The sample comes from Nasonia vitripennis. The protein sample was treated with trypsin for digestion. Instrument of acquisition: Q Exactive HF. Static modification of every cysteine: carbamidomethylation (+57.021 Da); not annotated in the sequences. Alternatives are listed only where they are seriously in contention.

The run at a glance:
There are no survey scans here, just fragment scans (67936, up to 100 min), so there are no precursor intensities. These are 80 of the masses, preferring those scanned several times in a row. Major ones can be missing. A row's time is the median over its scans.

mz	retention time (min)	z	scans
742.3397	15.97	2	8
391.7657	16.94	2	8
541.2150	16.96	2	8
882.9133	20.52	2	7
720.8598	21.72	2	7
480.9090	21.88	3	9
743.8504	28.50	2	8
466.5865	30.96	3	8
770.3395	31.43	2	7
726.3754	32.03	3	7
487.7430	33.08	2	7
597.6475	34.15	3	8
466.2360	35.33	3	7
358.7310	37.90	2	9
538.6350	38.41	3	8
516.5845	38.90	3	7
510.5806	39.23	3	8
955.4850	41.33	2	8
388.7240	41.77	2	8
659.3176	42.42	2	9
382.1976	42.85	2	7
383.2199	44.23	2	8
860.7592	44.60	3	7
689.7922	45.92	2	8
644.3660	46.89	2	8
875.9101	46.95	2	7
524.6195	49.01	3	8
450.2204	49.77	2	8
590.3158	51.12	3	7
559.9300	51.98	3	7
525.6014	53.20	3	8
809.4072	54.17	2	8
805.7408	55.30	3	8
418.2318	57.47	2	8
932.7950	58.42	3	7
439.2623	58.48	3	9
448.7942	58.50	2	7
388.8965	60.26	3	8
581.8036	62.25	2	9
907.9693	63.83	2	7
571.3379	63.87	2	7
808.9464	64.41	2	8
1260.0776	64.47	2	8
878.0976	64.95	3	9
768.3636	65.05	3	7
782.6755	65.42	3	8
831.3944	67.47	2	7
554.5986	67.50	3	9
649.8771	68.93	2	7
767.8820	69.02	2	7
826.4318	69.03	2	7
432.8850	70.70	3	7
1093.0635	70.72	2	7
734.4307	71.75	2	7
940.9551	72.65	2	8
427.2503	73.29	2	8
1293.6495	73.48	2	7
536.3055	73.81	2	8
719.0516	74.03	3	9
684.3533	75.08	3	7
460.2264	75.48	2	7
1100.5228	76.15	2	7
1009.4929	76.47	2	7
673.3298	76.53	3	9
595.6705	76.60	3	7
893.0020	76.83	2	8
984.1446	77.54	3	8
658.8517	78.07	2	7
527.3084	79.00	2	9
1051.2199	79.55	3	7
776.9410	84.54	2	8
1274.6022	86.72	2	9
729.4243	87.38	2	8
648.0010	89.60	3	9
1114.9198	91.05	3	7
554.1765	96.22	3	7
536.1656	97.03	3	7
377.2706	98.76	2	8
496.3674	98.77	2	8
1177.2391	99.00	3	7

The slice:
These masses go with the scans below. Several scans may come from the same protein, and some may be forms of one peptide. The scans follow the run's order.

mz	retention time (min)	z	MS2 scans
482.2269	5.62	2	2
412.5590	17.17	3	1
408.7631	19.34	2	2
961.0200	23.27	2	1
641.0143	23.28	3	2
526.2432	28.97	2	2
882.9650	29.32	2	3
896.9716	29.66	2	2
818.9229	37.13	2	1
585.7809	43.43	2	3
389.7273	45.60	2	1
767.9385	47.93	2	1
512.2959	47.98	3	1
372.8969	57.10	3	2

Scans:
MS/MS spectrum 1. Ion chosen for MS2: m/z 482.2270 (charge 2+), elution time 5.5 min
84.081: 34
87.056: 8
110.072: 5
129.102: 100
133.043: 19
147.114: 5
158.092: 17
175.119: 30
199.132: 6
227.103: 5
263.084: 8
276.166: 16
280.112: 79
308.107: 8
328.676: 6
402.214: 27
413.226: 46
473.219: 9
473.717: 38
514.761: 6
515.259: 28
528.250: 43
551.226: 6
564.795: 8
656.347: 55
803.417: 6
Assignment: CFKDHTR
Assignment confidence: very high
Protein: Large ribosomal subunit protein eL6 (A0A7M7QWL5)
Ions assigned: a2 = 280.11; y5 = 656.35; y3 = 413.23; y4 = 528.25; precursor-NH3 2+ = 473.72; imm. K-NH3 = 84.08; y1 = 175.12; y6 2+ = 402.21; a1 = 133.04; y1-NH3 = 158.09; y2 = 276.17; precursor-H2O 2+ = 473.22; b2 = 308.11; b4 = 551.23; y5 2+ = 328.68; y6 = 803.42; imm. H = 110.07

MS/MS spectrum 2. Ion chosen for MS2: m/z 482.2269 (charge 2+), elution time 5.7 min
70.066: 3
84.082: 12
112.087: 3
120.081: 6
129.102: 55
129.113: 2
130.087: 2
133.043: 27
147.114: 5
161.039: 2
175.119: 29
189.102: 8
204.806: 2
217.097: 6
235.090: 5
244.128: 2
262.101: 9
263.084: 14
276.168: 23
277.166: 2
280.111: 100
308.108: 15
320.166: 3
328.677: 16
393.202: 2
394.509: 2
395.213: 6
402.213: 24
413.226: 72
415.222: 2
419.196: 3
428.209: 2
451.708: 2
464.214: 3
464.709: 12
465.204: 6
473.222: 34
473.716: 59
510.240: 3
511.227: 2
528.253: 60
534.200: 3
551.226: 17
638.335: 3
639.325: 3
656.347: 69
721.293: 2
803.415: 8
Same precursor as scan 1 and at about the same time. Shared peaks include that scan's y1, y2, y3, y4, y5, y5 2+, y6 and y6 2+.
Assignment: CFKDHTR
Assignment confidence: very high
Protein: Large ribosomal subunit protein eL6 (A0A7M7QWL5)
Ions assigned: a2 = 280.11; y3 = 413.23; y5 = 656.35; y4 = 528.25; precursor-NH3 2+ = 473.72; precursor-H2O 2+ = 473.22; y1 = 175.12; a1 = 133.04; y6 2+ = 402.21; y2 = 276.17; b4 = 551.23; y5 2+ = 328.68; b2 = 308.11; imm. K-NH3 = 84.08; y6 = 803.42; y3-H2O = 395.21; imm. F = 120.08; y5-H2O = 638.34; b4-NH3 = 534.20; y5-NH3 = 639.33; y4-H2O = 510.24; y5-NH3 2+ = 320.17; imm. R-NH3 = 112.09; imm. R = 129.11; y6-H2O 2+ = 393.20; y4-NH3 = 511.23; int KD = 244.13

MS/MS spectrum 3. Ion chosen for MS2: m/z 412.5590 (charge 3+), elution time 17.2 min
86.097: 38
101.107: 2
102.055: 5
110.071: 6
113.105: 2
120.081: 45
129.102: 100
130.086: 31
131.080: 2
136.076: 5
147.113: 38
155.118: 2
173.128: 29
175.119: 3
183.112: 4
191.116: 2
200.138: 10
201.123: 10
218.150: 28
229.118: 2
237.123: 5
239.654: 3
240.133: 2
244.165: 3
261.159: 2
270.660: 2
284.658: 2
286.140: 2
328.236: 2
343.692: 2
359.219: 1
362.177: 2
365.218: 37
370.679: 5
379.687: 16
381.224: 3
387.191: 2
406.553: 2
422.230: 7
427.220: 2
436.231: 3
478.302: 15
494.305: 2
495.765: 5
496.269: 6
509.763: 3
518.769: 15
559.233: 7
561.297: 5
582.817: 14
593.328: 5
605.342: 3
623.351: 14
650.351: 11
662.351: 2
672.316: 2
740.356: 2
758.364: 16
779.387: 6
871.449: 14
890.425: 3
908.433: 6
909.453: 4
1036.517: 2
Assignment: AKKEEGDIFAK
Assignment confidence: very high
Protein: Large ribosomal subunit protein eL6 (A0A7M7QWL5)
Ions assigned: y1-H2O = 129.10; imm. F = 120.08; y1 = 147.11; imm. L/I = 86.10; y3 = 365.22; y1-NH3 = 130.09; y2 = 218.15; b7 2+ = 379.69; b7 = 758.36; y4 = 478.30; y9 2+ = 518.77; y10 2+ = 582.82; b8 = 871.45; y6 = 650.35; b2 = 200.14; y2-NH3 = 201.12; y8 = 908.43; y7 = 779.39; imm. E = 102.06; y5 = 593.33; b7-H2O 2+ = 370.68; y3 2+ = 183.11; b8 2+ = 436.23; y4 2+ = 239.65; y8-H2O = 890.43; b9 2+ = 509.76; imm. K = 101.11; int GDI = 286.14; precursor-H2O 3+ = 406.55; b7-H2O = 740.36; int IF = 261.16; b5-H2O 2+ = 284.66; y9 = 1036.52; b3 = 328.24; b8-H2O 2+ = 427.22; int DI = 229.12

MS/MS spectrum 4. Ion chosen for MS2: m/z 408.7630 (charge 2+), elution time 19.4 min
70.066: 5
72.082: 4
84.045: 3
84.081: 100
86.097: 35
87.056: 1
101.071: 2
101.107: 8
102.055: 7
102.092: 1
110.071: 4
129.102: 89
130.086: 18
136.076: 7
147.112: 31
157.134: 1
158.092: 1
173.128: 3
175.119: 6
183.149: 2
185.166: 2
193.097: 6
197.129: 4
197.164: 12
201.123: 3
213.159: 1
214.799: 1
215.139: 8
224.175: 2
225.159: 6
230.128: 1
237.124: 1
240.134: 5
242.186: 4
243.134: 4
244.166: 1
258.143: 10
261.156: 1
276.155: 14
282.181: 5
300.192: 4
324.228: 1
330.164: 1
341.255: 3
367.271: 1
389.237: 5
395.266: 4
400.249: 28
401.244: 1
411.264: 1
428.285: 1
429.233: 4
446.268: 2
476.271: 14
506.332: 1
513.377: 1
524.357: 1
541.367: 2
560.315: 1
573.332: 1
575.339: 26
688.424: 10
Assignment: KLVSIEK
Assignment confidence: very high
Protein: Large ribosomal subunit protein eL6 (A0A7M7QWL5)
Ions assigned: imm. K-NH3 = 84.08; y1-H2O = 129.10; imm. L/I = 86.10; y1 = 147.11; precursor-NH3 2+ = 400.25; y5 = 575.34; y1-NH3 = 130.09; y4 = 476.27; y2 = 276.16; y6 = 688.42; y2-H2O = 258.14; int IE-CO = 215.14; a1 = 101.11; imm. E = 102.06; b2-NH3 = 225.16; int LVS-H2O = 282.18; y3 = 389.24; int LVS = 300.19; int IE = 243.13; int VSIE = 429.23; imm. V = 72.08; b2 = 242.19; int SI = 201.12; b3 = 341.26; imm. E-H2O = 84.05; int SI-CO = 173.13; b5 = 541.37; b2-H2O = 224.18; int LV-CO = 185.17; b4-NH3 = 411.26; y4-NH3 2+ = 230.13; int LV = 213.16; b3-NH3 = 324.23; b4 = 428.29; a5 = 513.38; int SIE = 330.16

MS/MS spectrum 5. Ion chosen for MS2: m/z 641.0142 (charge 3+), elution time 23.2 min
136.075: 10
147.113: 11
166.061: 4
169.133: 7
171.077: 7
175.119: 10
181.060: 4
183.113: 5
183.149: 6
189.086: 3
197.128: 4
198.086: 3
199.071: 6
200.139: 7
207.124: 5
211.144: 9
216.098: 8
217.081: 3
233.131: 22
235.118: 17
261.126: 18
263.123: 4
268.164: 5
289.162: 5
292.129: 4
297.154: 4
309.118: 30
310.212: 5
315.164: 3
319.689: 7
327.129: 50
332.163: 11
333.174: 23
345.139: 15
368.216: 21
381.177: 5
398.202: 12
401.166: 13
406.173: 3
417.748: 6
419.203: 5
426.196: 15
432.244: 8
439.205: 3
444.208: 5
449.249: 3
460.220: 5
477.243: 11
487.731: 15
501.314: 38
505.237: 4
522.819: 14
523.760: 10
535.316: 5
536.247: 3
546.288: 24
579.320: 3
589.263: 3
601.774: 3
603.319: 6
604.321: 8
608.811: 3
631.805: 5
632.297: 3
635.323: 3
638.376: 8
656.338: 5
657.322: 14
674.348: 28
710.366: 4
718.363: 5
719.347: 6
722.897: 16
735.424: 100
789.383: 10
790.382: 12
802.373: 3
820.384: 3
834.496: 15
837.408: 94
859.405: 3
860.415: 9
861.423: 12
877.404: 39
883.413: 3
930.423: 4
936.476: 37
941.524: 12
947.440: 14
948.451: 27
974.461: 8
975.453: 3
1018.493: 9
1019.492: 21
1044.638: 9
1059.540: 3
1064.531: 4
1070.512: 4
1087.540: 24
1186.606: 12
Assignment: KANYPTSDPIVPHPTKR
Assignment confidence: very high
Protein: Large ribosomal subunit protein eL6 (A0A7M7QWL5)
Ions assigned: y6 = 735.42; b8 = 877.40; y4 = 501.31; b10 = 1087.54; y6 2+ = 368.22; y13 2+ = 722.90; b9 2+ = 487.73; y7 = 834.50; y9 2+ = 522.82; int PTSD = 401.17; b11 = 1186.61; b4 = 477.24; imm. Y = 136.08; y1 = 175.12; y9 = 1044.64; b9 = 974.46; y5 = 638.38; b2 = 200.14; y5 2+ = 319.69; y7 2+ = 417.75; int PIV = 310.21; b2-NH3 = 183.11; b4-NH3 = 460.22; b3-NH3 = 297.15; b10-NH3 = 1070.51; b8 2+ = 439.21; a4 = 449.25; a10 = 1059.54
Likely also present: ESQVYQNVGEK (2+), giving y1 = 147.11; b2 = 217.08; y3 = 333.17; b3 = 345.14; y4 = 432.24; b4 = 444.21; y5 = 546.29; y6 = 674.35; y7 = 837.41; y8 = 936.48; y9 = 1064.53

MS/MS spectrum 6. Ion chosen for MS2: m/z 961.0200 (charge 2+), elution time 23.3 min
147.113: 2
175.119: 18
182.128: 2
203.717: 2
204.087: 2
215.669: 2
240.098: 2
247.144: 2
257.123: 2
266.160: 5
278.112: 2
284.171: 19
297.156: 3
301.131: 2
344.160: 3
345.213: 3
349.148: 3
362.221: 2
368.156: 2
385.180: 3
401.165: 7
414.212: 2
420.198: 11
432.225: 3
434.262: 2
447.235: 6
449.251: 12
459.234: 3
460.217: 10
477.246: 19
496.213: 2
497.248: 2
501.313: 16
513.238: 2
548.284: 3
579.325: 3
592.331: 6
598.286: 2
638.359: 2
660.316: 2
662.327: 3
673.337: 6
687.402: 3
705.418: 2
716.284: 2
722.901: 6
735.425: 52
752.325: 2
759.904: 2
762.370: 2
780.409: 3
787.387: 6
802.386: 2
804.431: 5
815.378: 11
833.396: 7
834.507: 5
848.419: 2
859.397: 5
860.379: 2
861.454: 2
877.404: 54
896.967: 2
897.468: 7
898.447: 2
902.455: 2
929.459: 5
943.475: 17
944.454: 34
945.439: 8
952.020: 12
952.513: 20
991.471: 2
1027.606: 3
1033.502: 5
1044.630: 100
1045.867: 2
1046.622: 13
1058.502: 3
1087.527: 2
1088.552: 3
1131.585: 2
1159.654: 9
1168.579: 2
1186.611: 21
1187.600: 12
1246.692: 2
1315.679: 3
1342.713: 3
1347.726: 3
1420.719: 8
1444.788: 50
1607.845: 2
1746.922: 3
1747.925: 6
The same neutral mass as scan 5, in a different charge state and at about the same time. The peaks in common include scan 5's b8, b10, b11, y1, y4, y6, y9 and y13 2+.
Assignment: KANYPTSDPIVPHPTKR
Assignment confidence: very high
Protein: Large ribosomal subunit protein eL6 (A0A7M7QWL5)
Ions assigned: y9 = 1044.63; b8 = 877.40; y6 = 735.43; y13 = 1444.79; b11 = 1186.61; precursor-NH3 2+ = 952.51; b4 = 477.25; y1 = 175.12; y4 = 501.31; precursor-H2O 2+ = 952.02; a4 = 449.25; b4-NH3 = 460.22; y10 = 1159.65; b13 = 1420.72; int PTSD = 401.17; y13 2+ = 722.90; b16 M+1 = 1747.93; b8-H2O = 859.40; y14 2+ = 804.43; b3-NH3 = 297.16; b16 = 1746.92; y9-NH3 = 1027.61; b4-H2O = 459.23; int ANY = 349.15; y12 = 1347.73; b8-NH3 = 860.38; b10 = 1087.53; y15 2+ = 861.45; y14 = 1607.85; y16 2+ = 896.97; y11 = 1246.69; int NY = 278.11; b7 = 762.37; b2-H2O = 182.13

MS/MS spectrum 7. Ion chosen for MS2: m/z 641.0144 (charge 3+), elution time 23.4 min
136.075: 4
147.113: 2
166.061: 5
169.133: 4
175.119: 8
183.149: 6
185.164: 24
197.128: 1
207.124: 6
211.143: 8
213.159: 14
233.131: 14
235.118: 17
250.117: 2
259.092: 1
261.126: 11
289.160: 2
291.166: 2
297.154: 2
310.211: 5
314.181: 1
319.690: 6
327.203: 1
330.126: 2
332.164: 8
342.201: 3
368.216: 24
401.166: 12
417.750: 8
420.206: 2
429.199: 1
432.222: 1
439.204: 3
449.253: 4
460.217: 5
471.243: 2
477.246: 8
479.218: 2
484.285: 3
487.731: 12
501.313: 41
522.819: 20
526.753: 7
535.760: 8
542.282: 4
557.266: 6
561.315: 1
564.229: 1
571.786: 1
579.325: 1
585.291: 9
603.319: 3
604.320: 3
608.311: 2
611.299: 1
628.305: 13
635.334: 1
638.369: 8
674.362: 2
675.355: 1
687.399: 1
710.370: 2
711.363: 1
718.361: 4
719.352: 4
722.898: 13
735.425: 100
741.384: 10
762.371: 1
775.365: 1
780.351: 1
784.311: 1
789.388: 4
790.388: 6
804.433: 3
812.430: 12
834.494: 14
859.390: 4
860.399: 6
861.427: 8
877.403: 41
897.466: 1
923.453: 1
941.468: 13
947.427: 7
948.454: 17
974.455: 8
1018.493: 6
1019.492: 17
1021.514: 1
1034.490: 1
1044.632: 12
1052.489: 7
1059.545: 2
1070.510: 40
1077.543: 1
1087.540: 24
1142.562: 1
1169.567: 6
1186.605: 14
The same precursor as scan 5 and at about the same time. Shared peaks include scan 5's y5 2+, y6, y6 2+, y7, y7 2+, y9, y9 2+ and y13 2+.
Assignment: KANYPTSDPIVPHPTKR
Assignment confidence: very high
Protein: Large ribosomal subunit protein eL6 (A0A7M7QWL5)
Ions assigned: y6 = 735.43; y4 = 501.31; b8 = 877.40; b10-NH3 = 1070.51; y6 2+ = 368.22; b10 = 1087.54; y9 2+ = 522.82; int PH = 235.12; b11 = 1186.61; y7 = 834.49; y13 2+ = 722.90; int PTSD = 401.17; y9 = 1044.63; b9 2+ = 487.73; b11-NH3 2+ = 585.29; int PI = 211.14; y5 = 638.37; b10-NH3 2+ = 535.76; y1 = 175.12; b9 = 974.46; y7 2+ = 417.75; b4 = 477.25; int PI-CO = 183.15; y5 2+ = 319.69; b5-NH3 = 557.27; int PH-CO = 207.12; int PIV = 310.21; b4-NH3 = 460.22; int VP-CO = 169.13; imm. Y = 136.08; a4 = 449.25; b8-H2O = 859.39; b8 2+ = 439.20; y4-NH3 = 484.29; y14 2+ = 804.43; b3-NH3 = 297.15; a10 = 1059.55; b9-NH3 2+ = 479.22; int PHPTK = 561.32; precursor-NH3 3+ = 635.33; int PTK = 327.20; b7 = 762.37; b3 = 314.18; int VP = 197.13; int PTSDPI = 611.30
Likely also present: IVEEAIAHEGSK (2+), giving y1 = 147.11; b2 = 213.16; y3 = 291.17; b3 = 342.20; y4 = 420.21; b4 = 471.24; b5 = 542.28; y6 = 628.31; y7 = 741.38; y8 = 812.43; y9 = 941.47

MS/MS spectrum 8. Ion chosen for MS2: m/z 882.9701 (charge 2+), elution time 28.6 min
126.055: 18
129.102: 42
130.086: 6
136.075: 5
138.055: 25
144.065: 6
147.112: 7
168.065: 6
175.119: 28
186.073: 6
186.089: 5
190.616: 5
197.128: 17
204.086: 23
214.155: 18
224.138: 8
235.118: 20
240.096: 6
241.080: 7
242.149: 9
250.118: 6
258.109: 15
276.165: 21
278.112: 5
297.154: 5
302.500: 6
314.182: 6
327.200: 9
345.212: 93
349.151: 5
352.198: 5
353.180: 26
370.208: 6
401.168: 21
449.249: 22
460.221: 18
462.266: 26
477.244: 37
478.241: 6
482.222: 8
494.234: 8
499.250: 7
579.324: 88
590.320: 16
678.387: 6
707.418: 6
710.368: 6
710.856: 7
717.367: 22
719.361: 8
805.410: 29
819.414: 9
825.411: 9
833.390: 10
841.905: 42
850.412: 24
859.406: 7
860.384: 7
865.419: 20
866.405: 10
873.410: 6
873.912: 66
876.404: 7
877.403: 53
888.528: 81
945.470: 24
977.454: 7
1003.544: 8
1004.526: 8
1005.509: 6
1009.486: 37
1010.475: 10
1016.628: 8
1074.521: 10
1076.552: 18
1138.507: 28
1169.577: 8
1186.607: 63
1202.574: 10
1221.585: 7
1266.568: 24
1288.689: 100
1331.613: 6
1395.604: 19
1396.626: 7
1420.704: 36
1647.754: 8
Relative to scan 5, this peptide measures about 156.10 Da lighter. Recurring here: that scan's b4, b8 and b11. Moved by the same mass: that scan's y4 to 345.21 (y3 here), y6 to 579.32 (y5 here), y7 to 678.39 (y6 here), y9 to 888.53 (y8 here).
Assignment: KANYPTSDPIVPHPTK
Assignment confidence: very high
Protein: Large ribosomal subunit protein eL6 (A0A7M7QWL5)
Ions assigned: y12 = 1288.69; y3 = 345.21; y5 = 579.32; y8 = 888.53; b11 = 1186.61; b8 = 877.40; y1-H2O = 129.10; b4 = 477.24; b13 = 1420.70; a4 = 449.25; y13-H2O 2+ = 717.37; int PTSD = 401.17; int PH = 235.12; b4-NH3 = 460.22; int VP = 197.13; y3-H2O = 327.20; y9 = 1003.54; b11-NH3 = 1169.58; b13 2+ = 710.86; y1 = 147.11; b8-NH3 = 860.38; int NY-CO = 250.12; b3 = 314.18; y1-NH3 = 130.09; y6 = 678.39; int NY = 278.11; b3-NH3 = 297.15; imm. Y = 136.08; int ANY = 349.15

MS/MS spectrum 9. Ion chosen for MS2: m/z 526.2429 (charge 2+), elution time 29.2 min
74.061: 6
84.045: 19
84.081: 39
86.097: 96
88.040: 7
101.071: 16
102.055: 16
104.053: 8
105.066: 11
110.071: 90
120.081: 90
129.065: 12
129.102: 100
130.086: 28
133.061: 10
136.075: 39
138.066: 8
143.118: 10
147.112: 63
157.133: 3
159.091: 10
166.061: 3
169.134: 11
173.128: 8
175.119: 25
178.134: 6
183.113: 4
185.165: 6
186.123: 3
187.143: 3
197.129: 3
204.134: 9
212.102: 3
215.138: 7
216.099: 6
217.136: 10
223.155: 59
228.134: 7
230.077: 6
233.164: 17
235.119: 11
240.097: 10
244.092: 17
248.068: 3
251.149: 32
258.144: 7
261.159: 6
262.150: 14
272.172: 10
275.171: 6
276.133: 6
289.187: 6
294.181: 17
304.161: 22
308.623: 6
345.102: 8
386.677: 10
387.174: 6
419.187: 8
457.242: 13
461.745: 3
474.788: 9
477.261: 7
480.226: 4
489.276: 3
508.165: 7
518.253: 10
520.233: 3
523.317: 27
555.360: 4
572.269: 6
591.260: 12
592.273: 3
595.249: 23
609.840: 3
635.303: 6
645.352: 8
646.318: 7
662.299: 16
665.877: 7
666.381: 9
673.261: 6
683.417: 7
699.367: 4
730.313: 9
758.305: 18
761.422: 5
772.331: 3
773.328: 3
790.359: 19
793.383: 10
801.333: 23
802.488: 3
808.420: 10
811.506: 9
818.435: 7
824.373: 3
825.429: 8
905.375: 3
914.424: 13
Assignment: HINDDYFK
Assignment confidence: high
Protein: Large ribosomal subunit protein eL6 (A0A7M7QWL5)
Ions assigned: y1-H2O = 129.10; imm. L/I = 86.10; imm. H = 110.07; imm. F = 120.08; y1 = 147.11; a2 = 223.16; imm. K-NH3 = 84.08; imm. Y = 136.08; b2 = 251.15; y1-NH3 = 130.09; y6 = 801.33; b5 = 595.25; b6 = 758.31; y2 = 294.18; y7 = 914.42; y3 = 457.24; a6 = 730.31; int NDD = 345.10; imm. D = 88.04; int NDDY = 508.17; int IN = 228.13; int ND = 230.08; y4 = 572.27; b4 = 480.23; b7 = 905.38

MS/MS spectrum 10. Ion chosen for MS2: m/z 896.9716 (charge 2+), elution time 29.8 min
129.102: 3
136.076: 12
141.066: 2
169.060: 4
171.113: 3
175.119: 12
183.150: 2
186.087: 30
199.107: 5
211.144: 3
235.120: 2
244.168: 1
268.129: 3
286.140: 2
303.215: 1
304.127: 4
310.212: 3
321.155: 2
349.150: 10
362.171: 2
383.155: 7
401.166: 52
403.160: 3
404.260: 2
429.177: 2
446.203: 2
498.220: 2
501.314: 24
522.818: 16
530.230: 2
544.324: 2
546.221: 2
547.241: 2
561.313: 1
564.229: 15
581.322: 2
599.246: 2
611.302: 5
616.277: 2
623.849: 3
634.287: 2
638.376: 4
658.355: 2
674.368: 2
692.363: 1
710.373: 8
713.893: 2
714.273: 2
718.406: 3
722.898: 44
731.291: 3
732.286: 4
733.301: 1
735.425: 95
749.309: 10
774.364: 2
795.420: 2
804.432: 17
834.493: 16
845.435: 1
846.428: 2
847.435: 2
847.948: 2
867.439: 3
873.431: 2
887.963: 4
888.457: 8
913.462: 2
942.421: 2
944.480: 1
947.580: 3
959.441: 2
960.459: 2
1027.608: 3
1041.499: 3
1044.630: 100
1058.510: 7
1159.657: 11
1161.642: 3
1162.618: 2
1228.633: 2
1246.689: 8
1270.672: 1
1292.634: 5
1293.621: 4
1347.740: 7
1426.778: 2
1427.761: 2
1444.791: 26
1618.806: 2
Relative to scan 5, this peptide measures about 128.09 Da lighter. The peaks in common include scan 5's y1, y4, y5, y6, y7, y9, y9 2+ and y13 2+. Moved by the same mass: scan 5's b4 to 349.15 (b3 here), b8 to 749.31 (b7 here), b10 to 959.44 (b9 here), b11 to 1058.51 (b10 here).
Assignment: ANYPTSDPIVPHPTKR
Assignment confidence: very high
Protein: Large ribosomal subunit protein eL6 (A0A7M7QWL5)
Ions assigned: y9 = 1044.63; y6 = 735.43; int PTSD = 401.17; y13 2+ = 722.90; b2 = 186.09; y13 = 1444.79; y4 = 501.31; y14 2+ = 804.43; y9 2+ = 522.82; y7 = 834.49; y1 = 175.12; imm. Y = 136.08; y10 = 1159.66; b3 = 349.15; b7 = 749.31; y11 = 1246.69; precursor-NH3 2+ = 888.46; y12 = 1347.74; b10 = 1058.51; int PT = 199.11; int PTSDPI = 611.30; b12 = 1292.63; b7-NH3 = 732.29; precursor-H2O 2+ = 887.96; y5 = 638.38; b2-NH3 = 169.06; y8 = 947.58; y11 2+ = 623.85; int PTS-H2O = 268.13; int PI = 211.14; y6-NH3 = 718.41; int PIV = 310.21; y9-NH3 = 1027.61; int PT-CO = 171.11; b9 = 959.44; b4-NH3 = 429.18; b9-NH3 = 942.42; y13-NH3 = 1427.76; b15 = 1618.81; y13-H2O 2+ = 713.89; y12 2+ = 674.37; y3 = 404.26; int PH = 235.12; b5-NH3 = 530.23; int PI-CO = 183.15; int YPT = 362.17; b6 = 634.29; b4 = 446.20; y14-H2O 2+ = 795.42; int PTSDP = 498.22; int PTS = 286.14; a3 = 321.16; int PIVPH = 544.32; y13-H2O = 1426.78; b6-H2O = 616.28; y2 = 303.22; int PHPTK = 561.31

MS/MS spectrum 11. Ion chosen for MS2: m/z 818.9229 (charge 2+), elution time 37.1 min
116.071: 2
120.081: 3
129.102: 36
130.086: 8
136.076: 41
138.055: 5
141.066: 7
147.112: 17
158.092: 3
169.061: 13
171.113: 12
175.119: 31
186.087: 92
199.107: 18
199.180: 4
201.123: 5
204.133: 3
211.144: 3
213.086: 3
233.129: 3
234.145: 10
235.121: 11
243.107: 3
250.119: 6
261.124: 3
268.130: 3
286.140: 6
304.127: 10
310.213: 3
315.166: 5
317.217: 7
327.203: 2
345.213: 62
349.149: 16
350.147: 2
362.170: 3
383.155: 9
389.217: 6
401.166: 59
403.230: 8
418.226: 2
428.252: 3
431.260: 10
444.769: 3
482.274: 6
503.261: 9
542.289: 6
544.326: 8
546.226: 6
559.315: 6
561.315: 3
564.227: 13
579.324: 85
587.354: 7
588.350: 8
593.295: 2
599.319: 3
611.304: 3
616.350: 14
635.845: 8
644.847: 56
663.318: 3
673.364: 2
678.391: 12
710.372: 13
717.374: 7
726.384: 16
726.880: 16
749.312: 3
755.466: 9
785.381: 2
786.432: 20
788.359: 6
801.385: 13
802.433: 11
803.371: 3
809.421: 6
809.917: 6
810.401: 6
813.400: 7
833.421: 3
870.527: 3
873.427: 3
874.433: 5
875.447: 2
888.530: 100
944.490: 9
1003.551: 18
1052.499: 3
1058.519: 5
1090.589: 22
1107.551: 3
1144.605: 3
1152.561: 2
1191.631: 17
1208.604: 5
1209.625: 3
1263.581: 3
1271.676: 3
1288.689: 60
Relative to scan 8, this peptide measures about 128.09 Da lighter. Recurring here: scan 8's y1, y3, y5, y6, y8, y9 and y12. Moved by the same mass: scan 8's b3 to 186.09 (b2 here), b4 to 349.15 (b3 here), b8 to 749.31 (b7 here), b11 to 1058.52 (b10 here).
Assignment: ANYPTSDPIVPHPTK
Assignment confidence: very high
Protein: Large ribosomal subunit protein eL6 (A0A7M7QWL5)
Ions assigned: y8 = 888.53; b2 = 186.09; y5 = 579.32; y3 = 345.21; y12 = 1288.69; int PTSD = 401.17; y12 2+ = 644.85; imm. Y = 136.08; y1-H2O = 129.10; y10 = 1090.59; int PT = 199.11; y9 = 1003.55; y11 = 1191.63; y1 = 147.11; y13 2+ M+1 = 726.88; y13 2+ = 726.38; b3 = 349.15; b2-NH3 = 169.06; int PT-CO = 171.11; y6 = 678.39; int PH = 235.12; y12-H2O 2+ = 635.85; int PIVPH = 544.33; y1-NH3 = 130.09; y13-H2O 2+ = 717.37; precursor-NH3 2+ = 810.40; precursor-H2O 2+ = 809.92; int PTS = 286.14; y4 = 482.27; b10 = 1058.52; int PTS-H2O = 268.13; int PI = 211.14; a2 = 158.09; int YP = 261.12; int YP-CO = 233.13; int YPT = 362.17; y12-NH3 = 1271.68; int PTSDPI = 611.30; y5-H2O = 561.32; int PIV = 310.21; b7 = 749.31; y8 2+ = 444.77; y8-H2O = 870.53; int DP = 213.09; y3-H2O = 327.20

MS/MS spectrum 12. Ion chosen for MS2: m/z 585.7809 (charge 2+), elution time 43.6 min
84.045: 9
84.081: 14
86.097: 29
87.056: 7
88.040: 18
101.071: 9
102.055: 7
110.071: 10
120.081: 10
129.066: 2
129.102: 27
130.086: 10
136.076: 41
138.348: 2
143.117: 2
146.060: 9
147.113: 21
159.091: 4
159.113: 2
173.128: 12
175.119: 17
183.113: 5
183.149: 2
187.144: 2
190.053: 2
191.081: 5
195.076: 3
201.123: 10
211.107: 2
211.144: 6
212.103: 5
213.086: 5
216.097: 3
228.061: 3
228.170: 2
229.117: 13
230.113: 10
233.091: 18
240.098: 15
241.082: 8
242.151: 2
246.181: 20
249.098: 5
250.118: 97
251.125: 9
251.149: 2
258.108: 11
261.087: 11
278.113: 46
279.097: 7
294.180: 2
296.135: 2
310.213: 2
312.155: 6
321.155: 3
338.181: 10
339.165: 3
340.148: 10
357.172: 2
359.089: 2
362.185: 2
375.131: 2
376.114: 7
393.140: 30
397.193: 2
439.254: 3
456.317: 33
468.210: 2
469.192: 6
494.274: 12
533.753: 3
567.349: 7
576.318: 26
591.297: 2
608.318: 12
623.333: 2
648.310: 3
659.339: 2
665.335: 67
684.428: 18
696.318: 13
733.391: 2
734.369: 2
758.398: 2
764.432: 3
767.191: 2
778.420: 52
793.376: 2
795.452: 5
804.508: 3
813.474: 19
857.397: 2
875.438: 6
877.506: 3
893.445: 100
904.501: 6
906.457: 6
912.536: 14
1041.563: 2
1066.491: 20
Assignment: NYDLGNGVYR
Assignment confidence: very high
Protein: Large ribosomal subunit protein eL6 (A0A7M7QWL5)
Ions assigned: y8 = 893.45; a2 = 250.12; y6 = 665.34; y7 = 778.42; b2 = 278.11; imm. Y = 136.08; b3 = 393.14; imm. L/I = 86.10; imm. D = 88.04; y1 = 175.12; int DL = 229.12; y4 = 494.27; y5 = 608.32; b2-NH3 = 261.09; y2 = 338.18; int DL-CO = 201.12; a1 = 87.06; b3-NH3 = 376.11; int YD = 279.10; y8-H2O = 875.44; y2-NH3 = 321.16; y6-NH3 = 648.31; b3-H2O = 375.13

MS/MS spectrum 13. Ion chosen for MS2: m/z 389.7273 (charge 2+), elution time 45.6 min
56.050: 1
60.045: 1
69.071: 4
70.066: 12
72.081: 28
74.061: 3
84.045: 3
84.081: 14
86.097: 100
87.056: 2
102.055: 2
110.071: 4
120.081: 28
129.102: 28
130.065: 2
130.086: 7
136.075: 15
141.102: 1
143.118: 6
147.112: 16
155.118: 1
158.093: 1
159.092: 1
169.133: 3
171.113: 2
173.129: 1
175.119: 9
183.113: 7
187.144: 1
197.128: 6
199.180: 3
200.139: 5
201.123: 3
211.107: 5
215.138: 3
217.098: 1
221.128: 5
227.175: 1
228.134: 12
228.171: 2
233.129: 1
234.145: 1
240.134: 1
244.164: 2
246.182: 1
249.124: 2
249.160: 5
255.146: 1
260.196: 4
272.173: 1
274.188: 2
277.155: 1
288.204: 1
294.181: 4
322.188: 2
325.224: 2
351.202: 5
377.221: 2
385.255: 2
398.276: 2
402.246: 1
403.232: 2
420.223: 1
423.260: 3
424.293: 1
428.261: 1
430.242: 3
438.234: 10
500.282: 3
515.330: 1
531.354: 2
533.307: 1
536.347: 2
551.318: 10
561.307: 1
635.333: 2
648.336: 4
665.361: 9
Assignment: INLSGFK
Assignment confidence: very high
Protein: Large ribosomal subunit protein eL6 (A0A7M7QWL5)
Ions assigned: imm. L/I = 86.10; y1-H2O = 129.10; imm. F = 120.08; y1 = 147.11; imm. K-NH3 = 84.08; b2 = 228.13; y4 = 438.23; y5 = 551.32; y6 = 665.36; int LS-H2O = 183.11; y1-NH3 = 130.09; y3 = 351.20; a2 = 200.14; b2-NH3 = 211.11; y6-NH3 = 648.34; y2 = 294.18; int LS = 201.12; imm. N = 87.06; imm. S = 60.05; int LS-CO = 173.13; y5-H2O = 533.31; y2-NH3 = 277.16; y4-H2O = 420.22

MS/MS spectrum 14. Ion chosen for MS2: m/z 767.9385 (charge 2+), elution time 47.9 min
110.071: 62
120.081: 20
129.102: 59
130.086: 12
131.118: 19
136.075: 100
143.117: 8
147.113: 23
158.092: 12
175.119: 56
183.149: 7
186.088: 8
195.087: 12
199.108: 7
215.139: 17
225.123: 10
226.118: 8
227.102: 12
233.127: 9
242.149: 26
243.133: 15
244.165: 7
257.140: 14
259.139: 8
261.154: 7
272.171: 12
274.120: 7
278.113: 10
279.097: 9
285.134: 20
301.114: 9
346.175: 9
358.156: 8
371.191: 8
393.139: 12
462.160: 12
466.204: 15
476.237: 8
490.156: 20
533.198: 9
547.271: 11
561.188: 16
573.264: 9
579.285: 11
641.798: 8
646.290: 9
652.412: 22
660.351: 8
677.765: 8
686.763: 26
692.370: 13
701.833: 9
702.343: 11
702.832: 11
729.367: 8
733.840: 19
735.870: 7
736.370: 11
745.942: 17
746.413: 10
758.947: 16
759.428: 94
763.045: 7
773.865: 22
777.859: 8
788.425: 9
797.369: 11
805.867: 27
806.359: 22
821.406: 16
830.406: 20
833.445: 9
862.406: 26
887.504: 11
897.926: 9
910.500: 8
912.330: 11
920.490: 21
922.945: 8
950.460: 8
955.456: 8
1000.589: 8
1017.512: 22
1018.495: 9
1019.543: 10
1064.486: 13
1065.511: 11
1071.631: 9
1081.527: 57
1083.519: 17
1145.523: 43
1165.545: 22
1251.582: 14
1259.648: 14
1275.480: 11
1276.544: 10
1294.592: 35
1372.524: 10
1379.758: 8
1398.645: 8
Assignment: RINQIYVIATSTR
Assignment confidence: high
Protein: Large ribosomal subunit protein eL6 (A0A7M7QWL5)
Ions assigned: imm. Y = 136.08; precursor-NH3 2+ = 759.43; y1 = 175.12; y1-NH3 = 158.09; b7 = 887.50; b9 = 1071.63; y3-NH3 = 346.18; b8 = 1000.59; y8 = 910.50; y2-NH3 = 259.14
Likely also present: GGYDNALGSPSHPGMMGGPM[Oxidation]PVR (3+), giving b3 = 278.11; b4 = 393.14; y7 = 729.37; y11 = 1145.52

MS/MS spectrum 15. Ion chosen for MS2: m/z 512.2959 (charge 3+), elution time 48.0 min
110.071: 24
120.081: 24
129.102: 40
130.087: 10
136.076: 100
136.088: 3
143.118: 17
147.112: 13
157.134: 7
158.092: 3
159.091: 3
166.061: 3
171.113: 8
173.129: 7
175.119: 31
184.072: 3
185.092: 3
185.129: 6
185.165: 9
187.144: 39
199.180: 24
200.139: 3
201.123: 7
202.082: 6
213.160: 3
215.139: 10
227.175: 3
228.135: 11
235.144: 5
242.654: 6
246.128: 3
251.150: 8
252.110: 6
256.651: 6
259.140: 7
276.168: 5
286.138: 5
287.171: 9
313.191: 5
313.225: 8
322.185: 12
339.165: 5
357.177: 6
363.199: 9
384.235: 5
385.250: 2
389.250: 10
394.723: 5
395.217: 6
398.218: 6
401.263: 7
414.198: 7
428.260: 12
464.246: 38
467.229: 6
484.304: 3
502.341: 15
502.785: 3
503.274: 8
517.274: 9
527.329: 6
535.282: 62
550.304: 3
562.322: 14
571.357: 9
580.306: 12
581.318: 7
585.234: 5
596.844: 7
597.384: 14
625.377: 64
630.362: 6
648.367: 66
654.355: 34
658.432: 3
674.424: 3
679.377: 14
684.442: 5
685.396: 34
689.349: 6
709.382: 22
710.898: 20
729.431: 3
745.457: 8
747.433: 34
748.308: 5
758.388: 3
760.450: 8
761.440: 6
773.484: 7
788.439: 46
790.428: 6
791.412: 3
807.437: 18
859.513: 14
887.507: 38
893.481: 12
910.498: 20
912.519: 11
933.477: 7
The same neutral mass as scan 14, at another charge and at about the same time. Shared peaks include scan 14's b7, y1 and y8.
Assignment: RINQIYVIATSTR
Assignment confidence: very high
Protein: Large ribosomal subunit protein eL6 (A0A7M7QWL5)
Ions assigned: imm. Y = 136.08; y6 = 648.37; b5 = 625.38; y5 = 535.28; b6 = 788.44; y4 = 464.25; b7 = 887.51; y7 = 747.43; y1 = 175.12; y8 = 910.50; a7 = 859.51; a5 = 597.38; y8-NH3 = 893.48; int IN = 228.14; y3 = 363.20; int VI-CO = 185.17; y5-H2O = 517.27; a6 = 760.45; int IA-CO = 157.13; y2-NH3 = 259.14; b11 2+ = 630.36; b4 2+ = 256.65; int IA = 185.13; b3 = 384.24; b5 2+ = 313.19; y2 = 276.17; b6 2+ = 394.72; int VI = 213.16; int IN-CO = 200.14; y7-H2O = 729.43; y1-NH3 = 158.09

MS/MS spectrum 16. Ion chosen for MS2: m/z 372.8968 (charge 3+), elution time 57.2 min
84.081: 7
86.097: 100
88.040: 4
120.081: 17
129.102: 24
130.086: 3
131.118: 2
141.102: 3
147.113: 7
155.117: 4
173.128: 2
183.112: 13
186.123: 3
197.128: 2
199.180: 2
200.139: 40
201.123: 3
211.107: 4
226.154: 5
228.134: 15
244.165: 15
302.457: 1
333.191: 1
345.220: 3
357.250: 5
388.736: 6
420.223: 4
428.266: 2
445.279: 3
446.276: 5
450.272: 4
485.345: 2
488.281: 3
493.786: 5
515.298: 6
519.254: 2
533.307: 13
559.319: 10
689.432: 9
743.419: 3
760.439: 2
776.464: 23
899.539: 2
Relative to scan 13, this peptide measures about 338.23 Da heavier. Recurring here: scan 13's b2 and y1. Moved by the same mass: that scan's y3 to 689.43 (y6 here), y4 to 776.46 (y7 here).
Assignment: INLSGFKLPK
Assignment confidence: very high
Protein: Large ribosomal subunit protein eL6 (A0A7M7QWL5)
Ions assigned: imm. L/I = 86.10; a2 = 200.14; y1-H2O = 129.10; y7 = 776.46; imm. F = 120.08; y2 = 244.17; b2 = 228.13; int LS-H2O = 183.11; y6 = 689.43; imm. K-NH3 = 84.08; y1 = 147.11; y7 2+ = 388.74; y9-NH3 2+ = 493.79; int GFKL = 446.28; y2-H2O = 226.15; y3 = 357.25; int SGFK = 420.22; b2-NH3 = 211.11; y8 2+ = 445.28; y1-NH3 = 130.09; int LS = 201.12; y6 2+ = 345.22; int LS-CO = 173.13; y4 = 485.35; b7 = 760.44; int GFK = 333.19

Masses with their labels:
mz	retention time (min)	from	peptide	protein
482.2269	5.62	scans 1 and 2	CFKDHTR	Large ribosomal subunit protein eL6 (A0A7M7QWL5)
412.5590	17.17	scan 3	AKKEEGDIFAK	Large ribosomal subunit protein eL6 (A0A7M7QWL5)
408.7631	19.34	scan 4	KLVSIEK	Large ribosomal subunit protein eL6 (A0A7M7QWL5)
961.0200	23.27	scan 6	KANYPTSDPIVPHPTKR	Large ribosomal subunit protein eL6 (A0A7M7QWL5)
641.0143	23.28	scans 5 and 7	KANYPTSDPIVPHPTKR	Large ribosomal subunit protein eL6 (A0A7M7QWL5)
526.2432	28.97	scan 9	HINDDYFK	Large ribosomal subunit protein eL6 (A0A7M7QWL5)
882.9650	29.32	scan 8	KANYPTSDPIVPHPTK	Large ribosomal subunit protein eL6 (A0A7M7QWL5)
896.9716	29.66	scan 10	ANYPTSDPIVPHPTKR	Large ribosomal subunit protein eL6 (A0A7M7QWL5)
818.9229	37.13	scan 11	ANYPTSDPIVPHPTK	Large ribosomal subunit protein eL6 (A0A7M7QWL5)
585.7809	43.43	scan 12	NYDLGNGVYR	Large ribosomal subunit protein eL6 (A0A7M7QWL5)
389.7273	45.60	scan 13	INLSGFK	Large ribosomal subunit protein eL6 (A0A7M7QWL5)
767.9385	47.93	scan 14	RINQIYVIATSTR	Large ribosomal subunit protein eL6 (A0A7M7QWL5)
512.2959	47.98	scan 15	RINQIYVIATSTR	Large ribosomal subunit protein eL6 (A0A7M7QWL5)
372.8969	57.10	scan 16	INLSGFKLPK	Large ribosomal subunit protein eL6 (A0A7M7QWL5)

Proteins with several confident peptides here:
- Scans 1, 2, 3, 4, 5, 6, 7, 8, 9, 10, 11, 12, 13, 14, 15 and 16: 12 peptides of Large ribosomal subunit protein eL6 (A0A7M7QWL5). These scans cover residues 35-44, 72-78, 97-120, 170-200 and 207-217 of its 273 residues.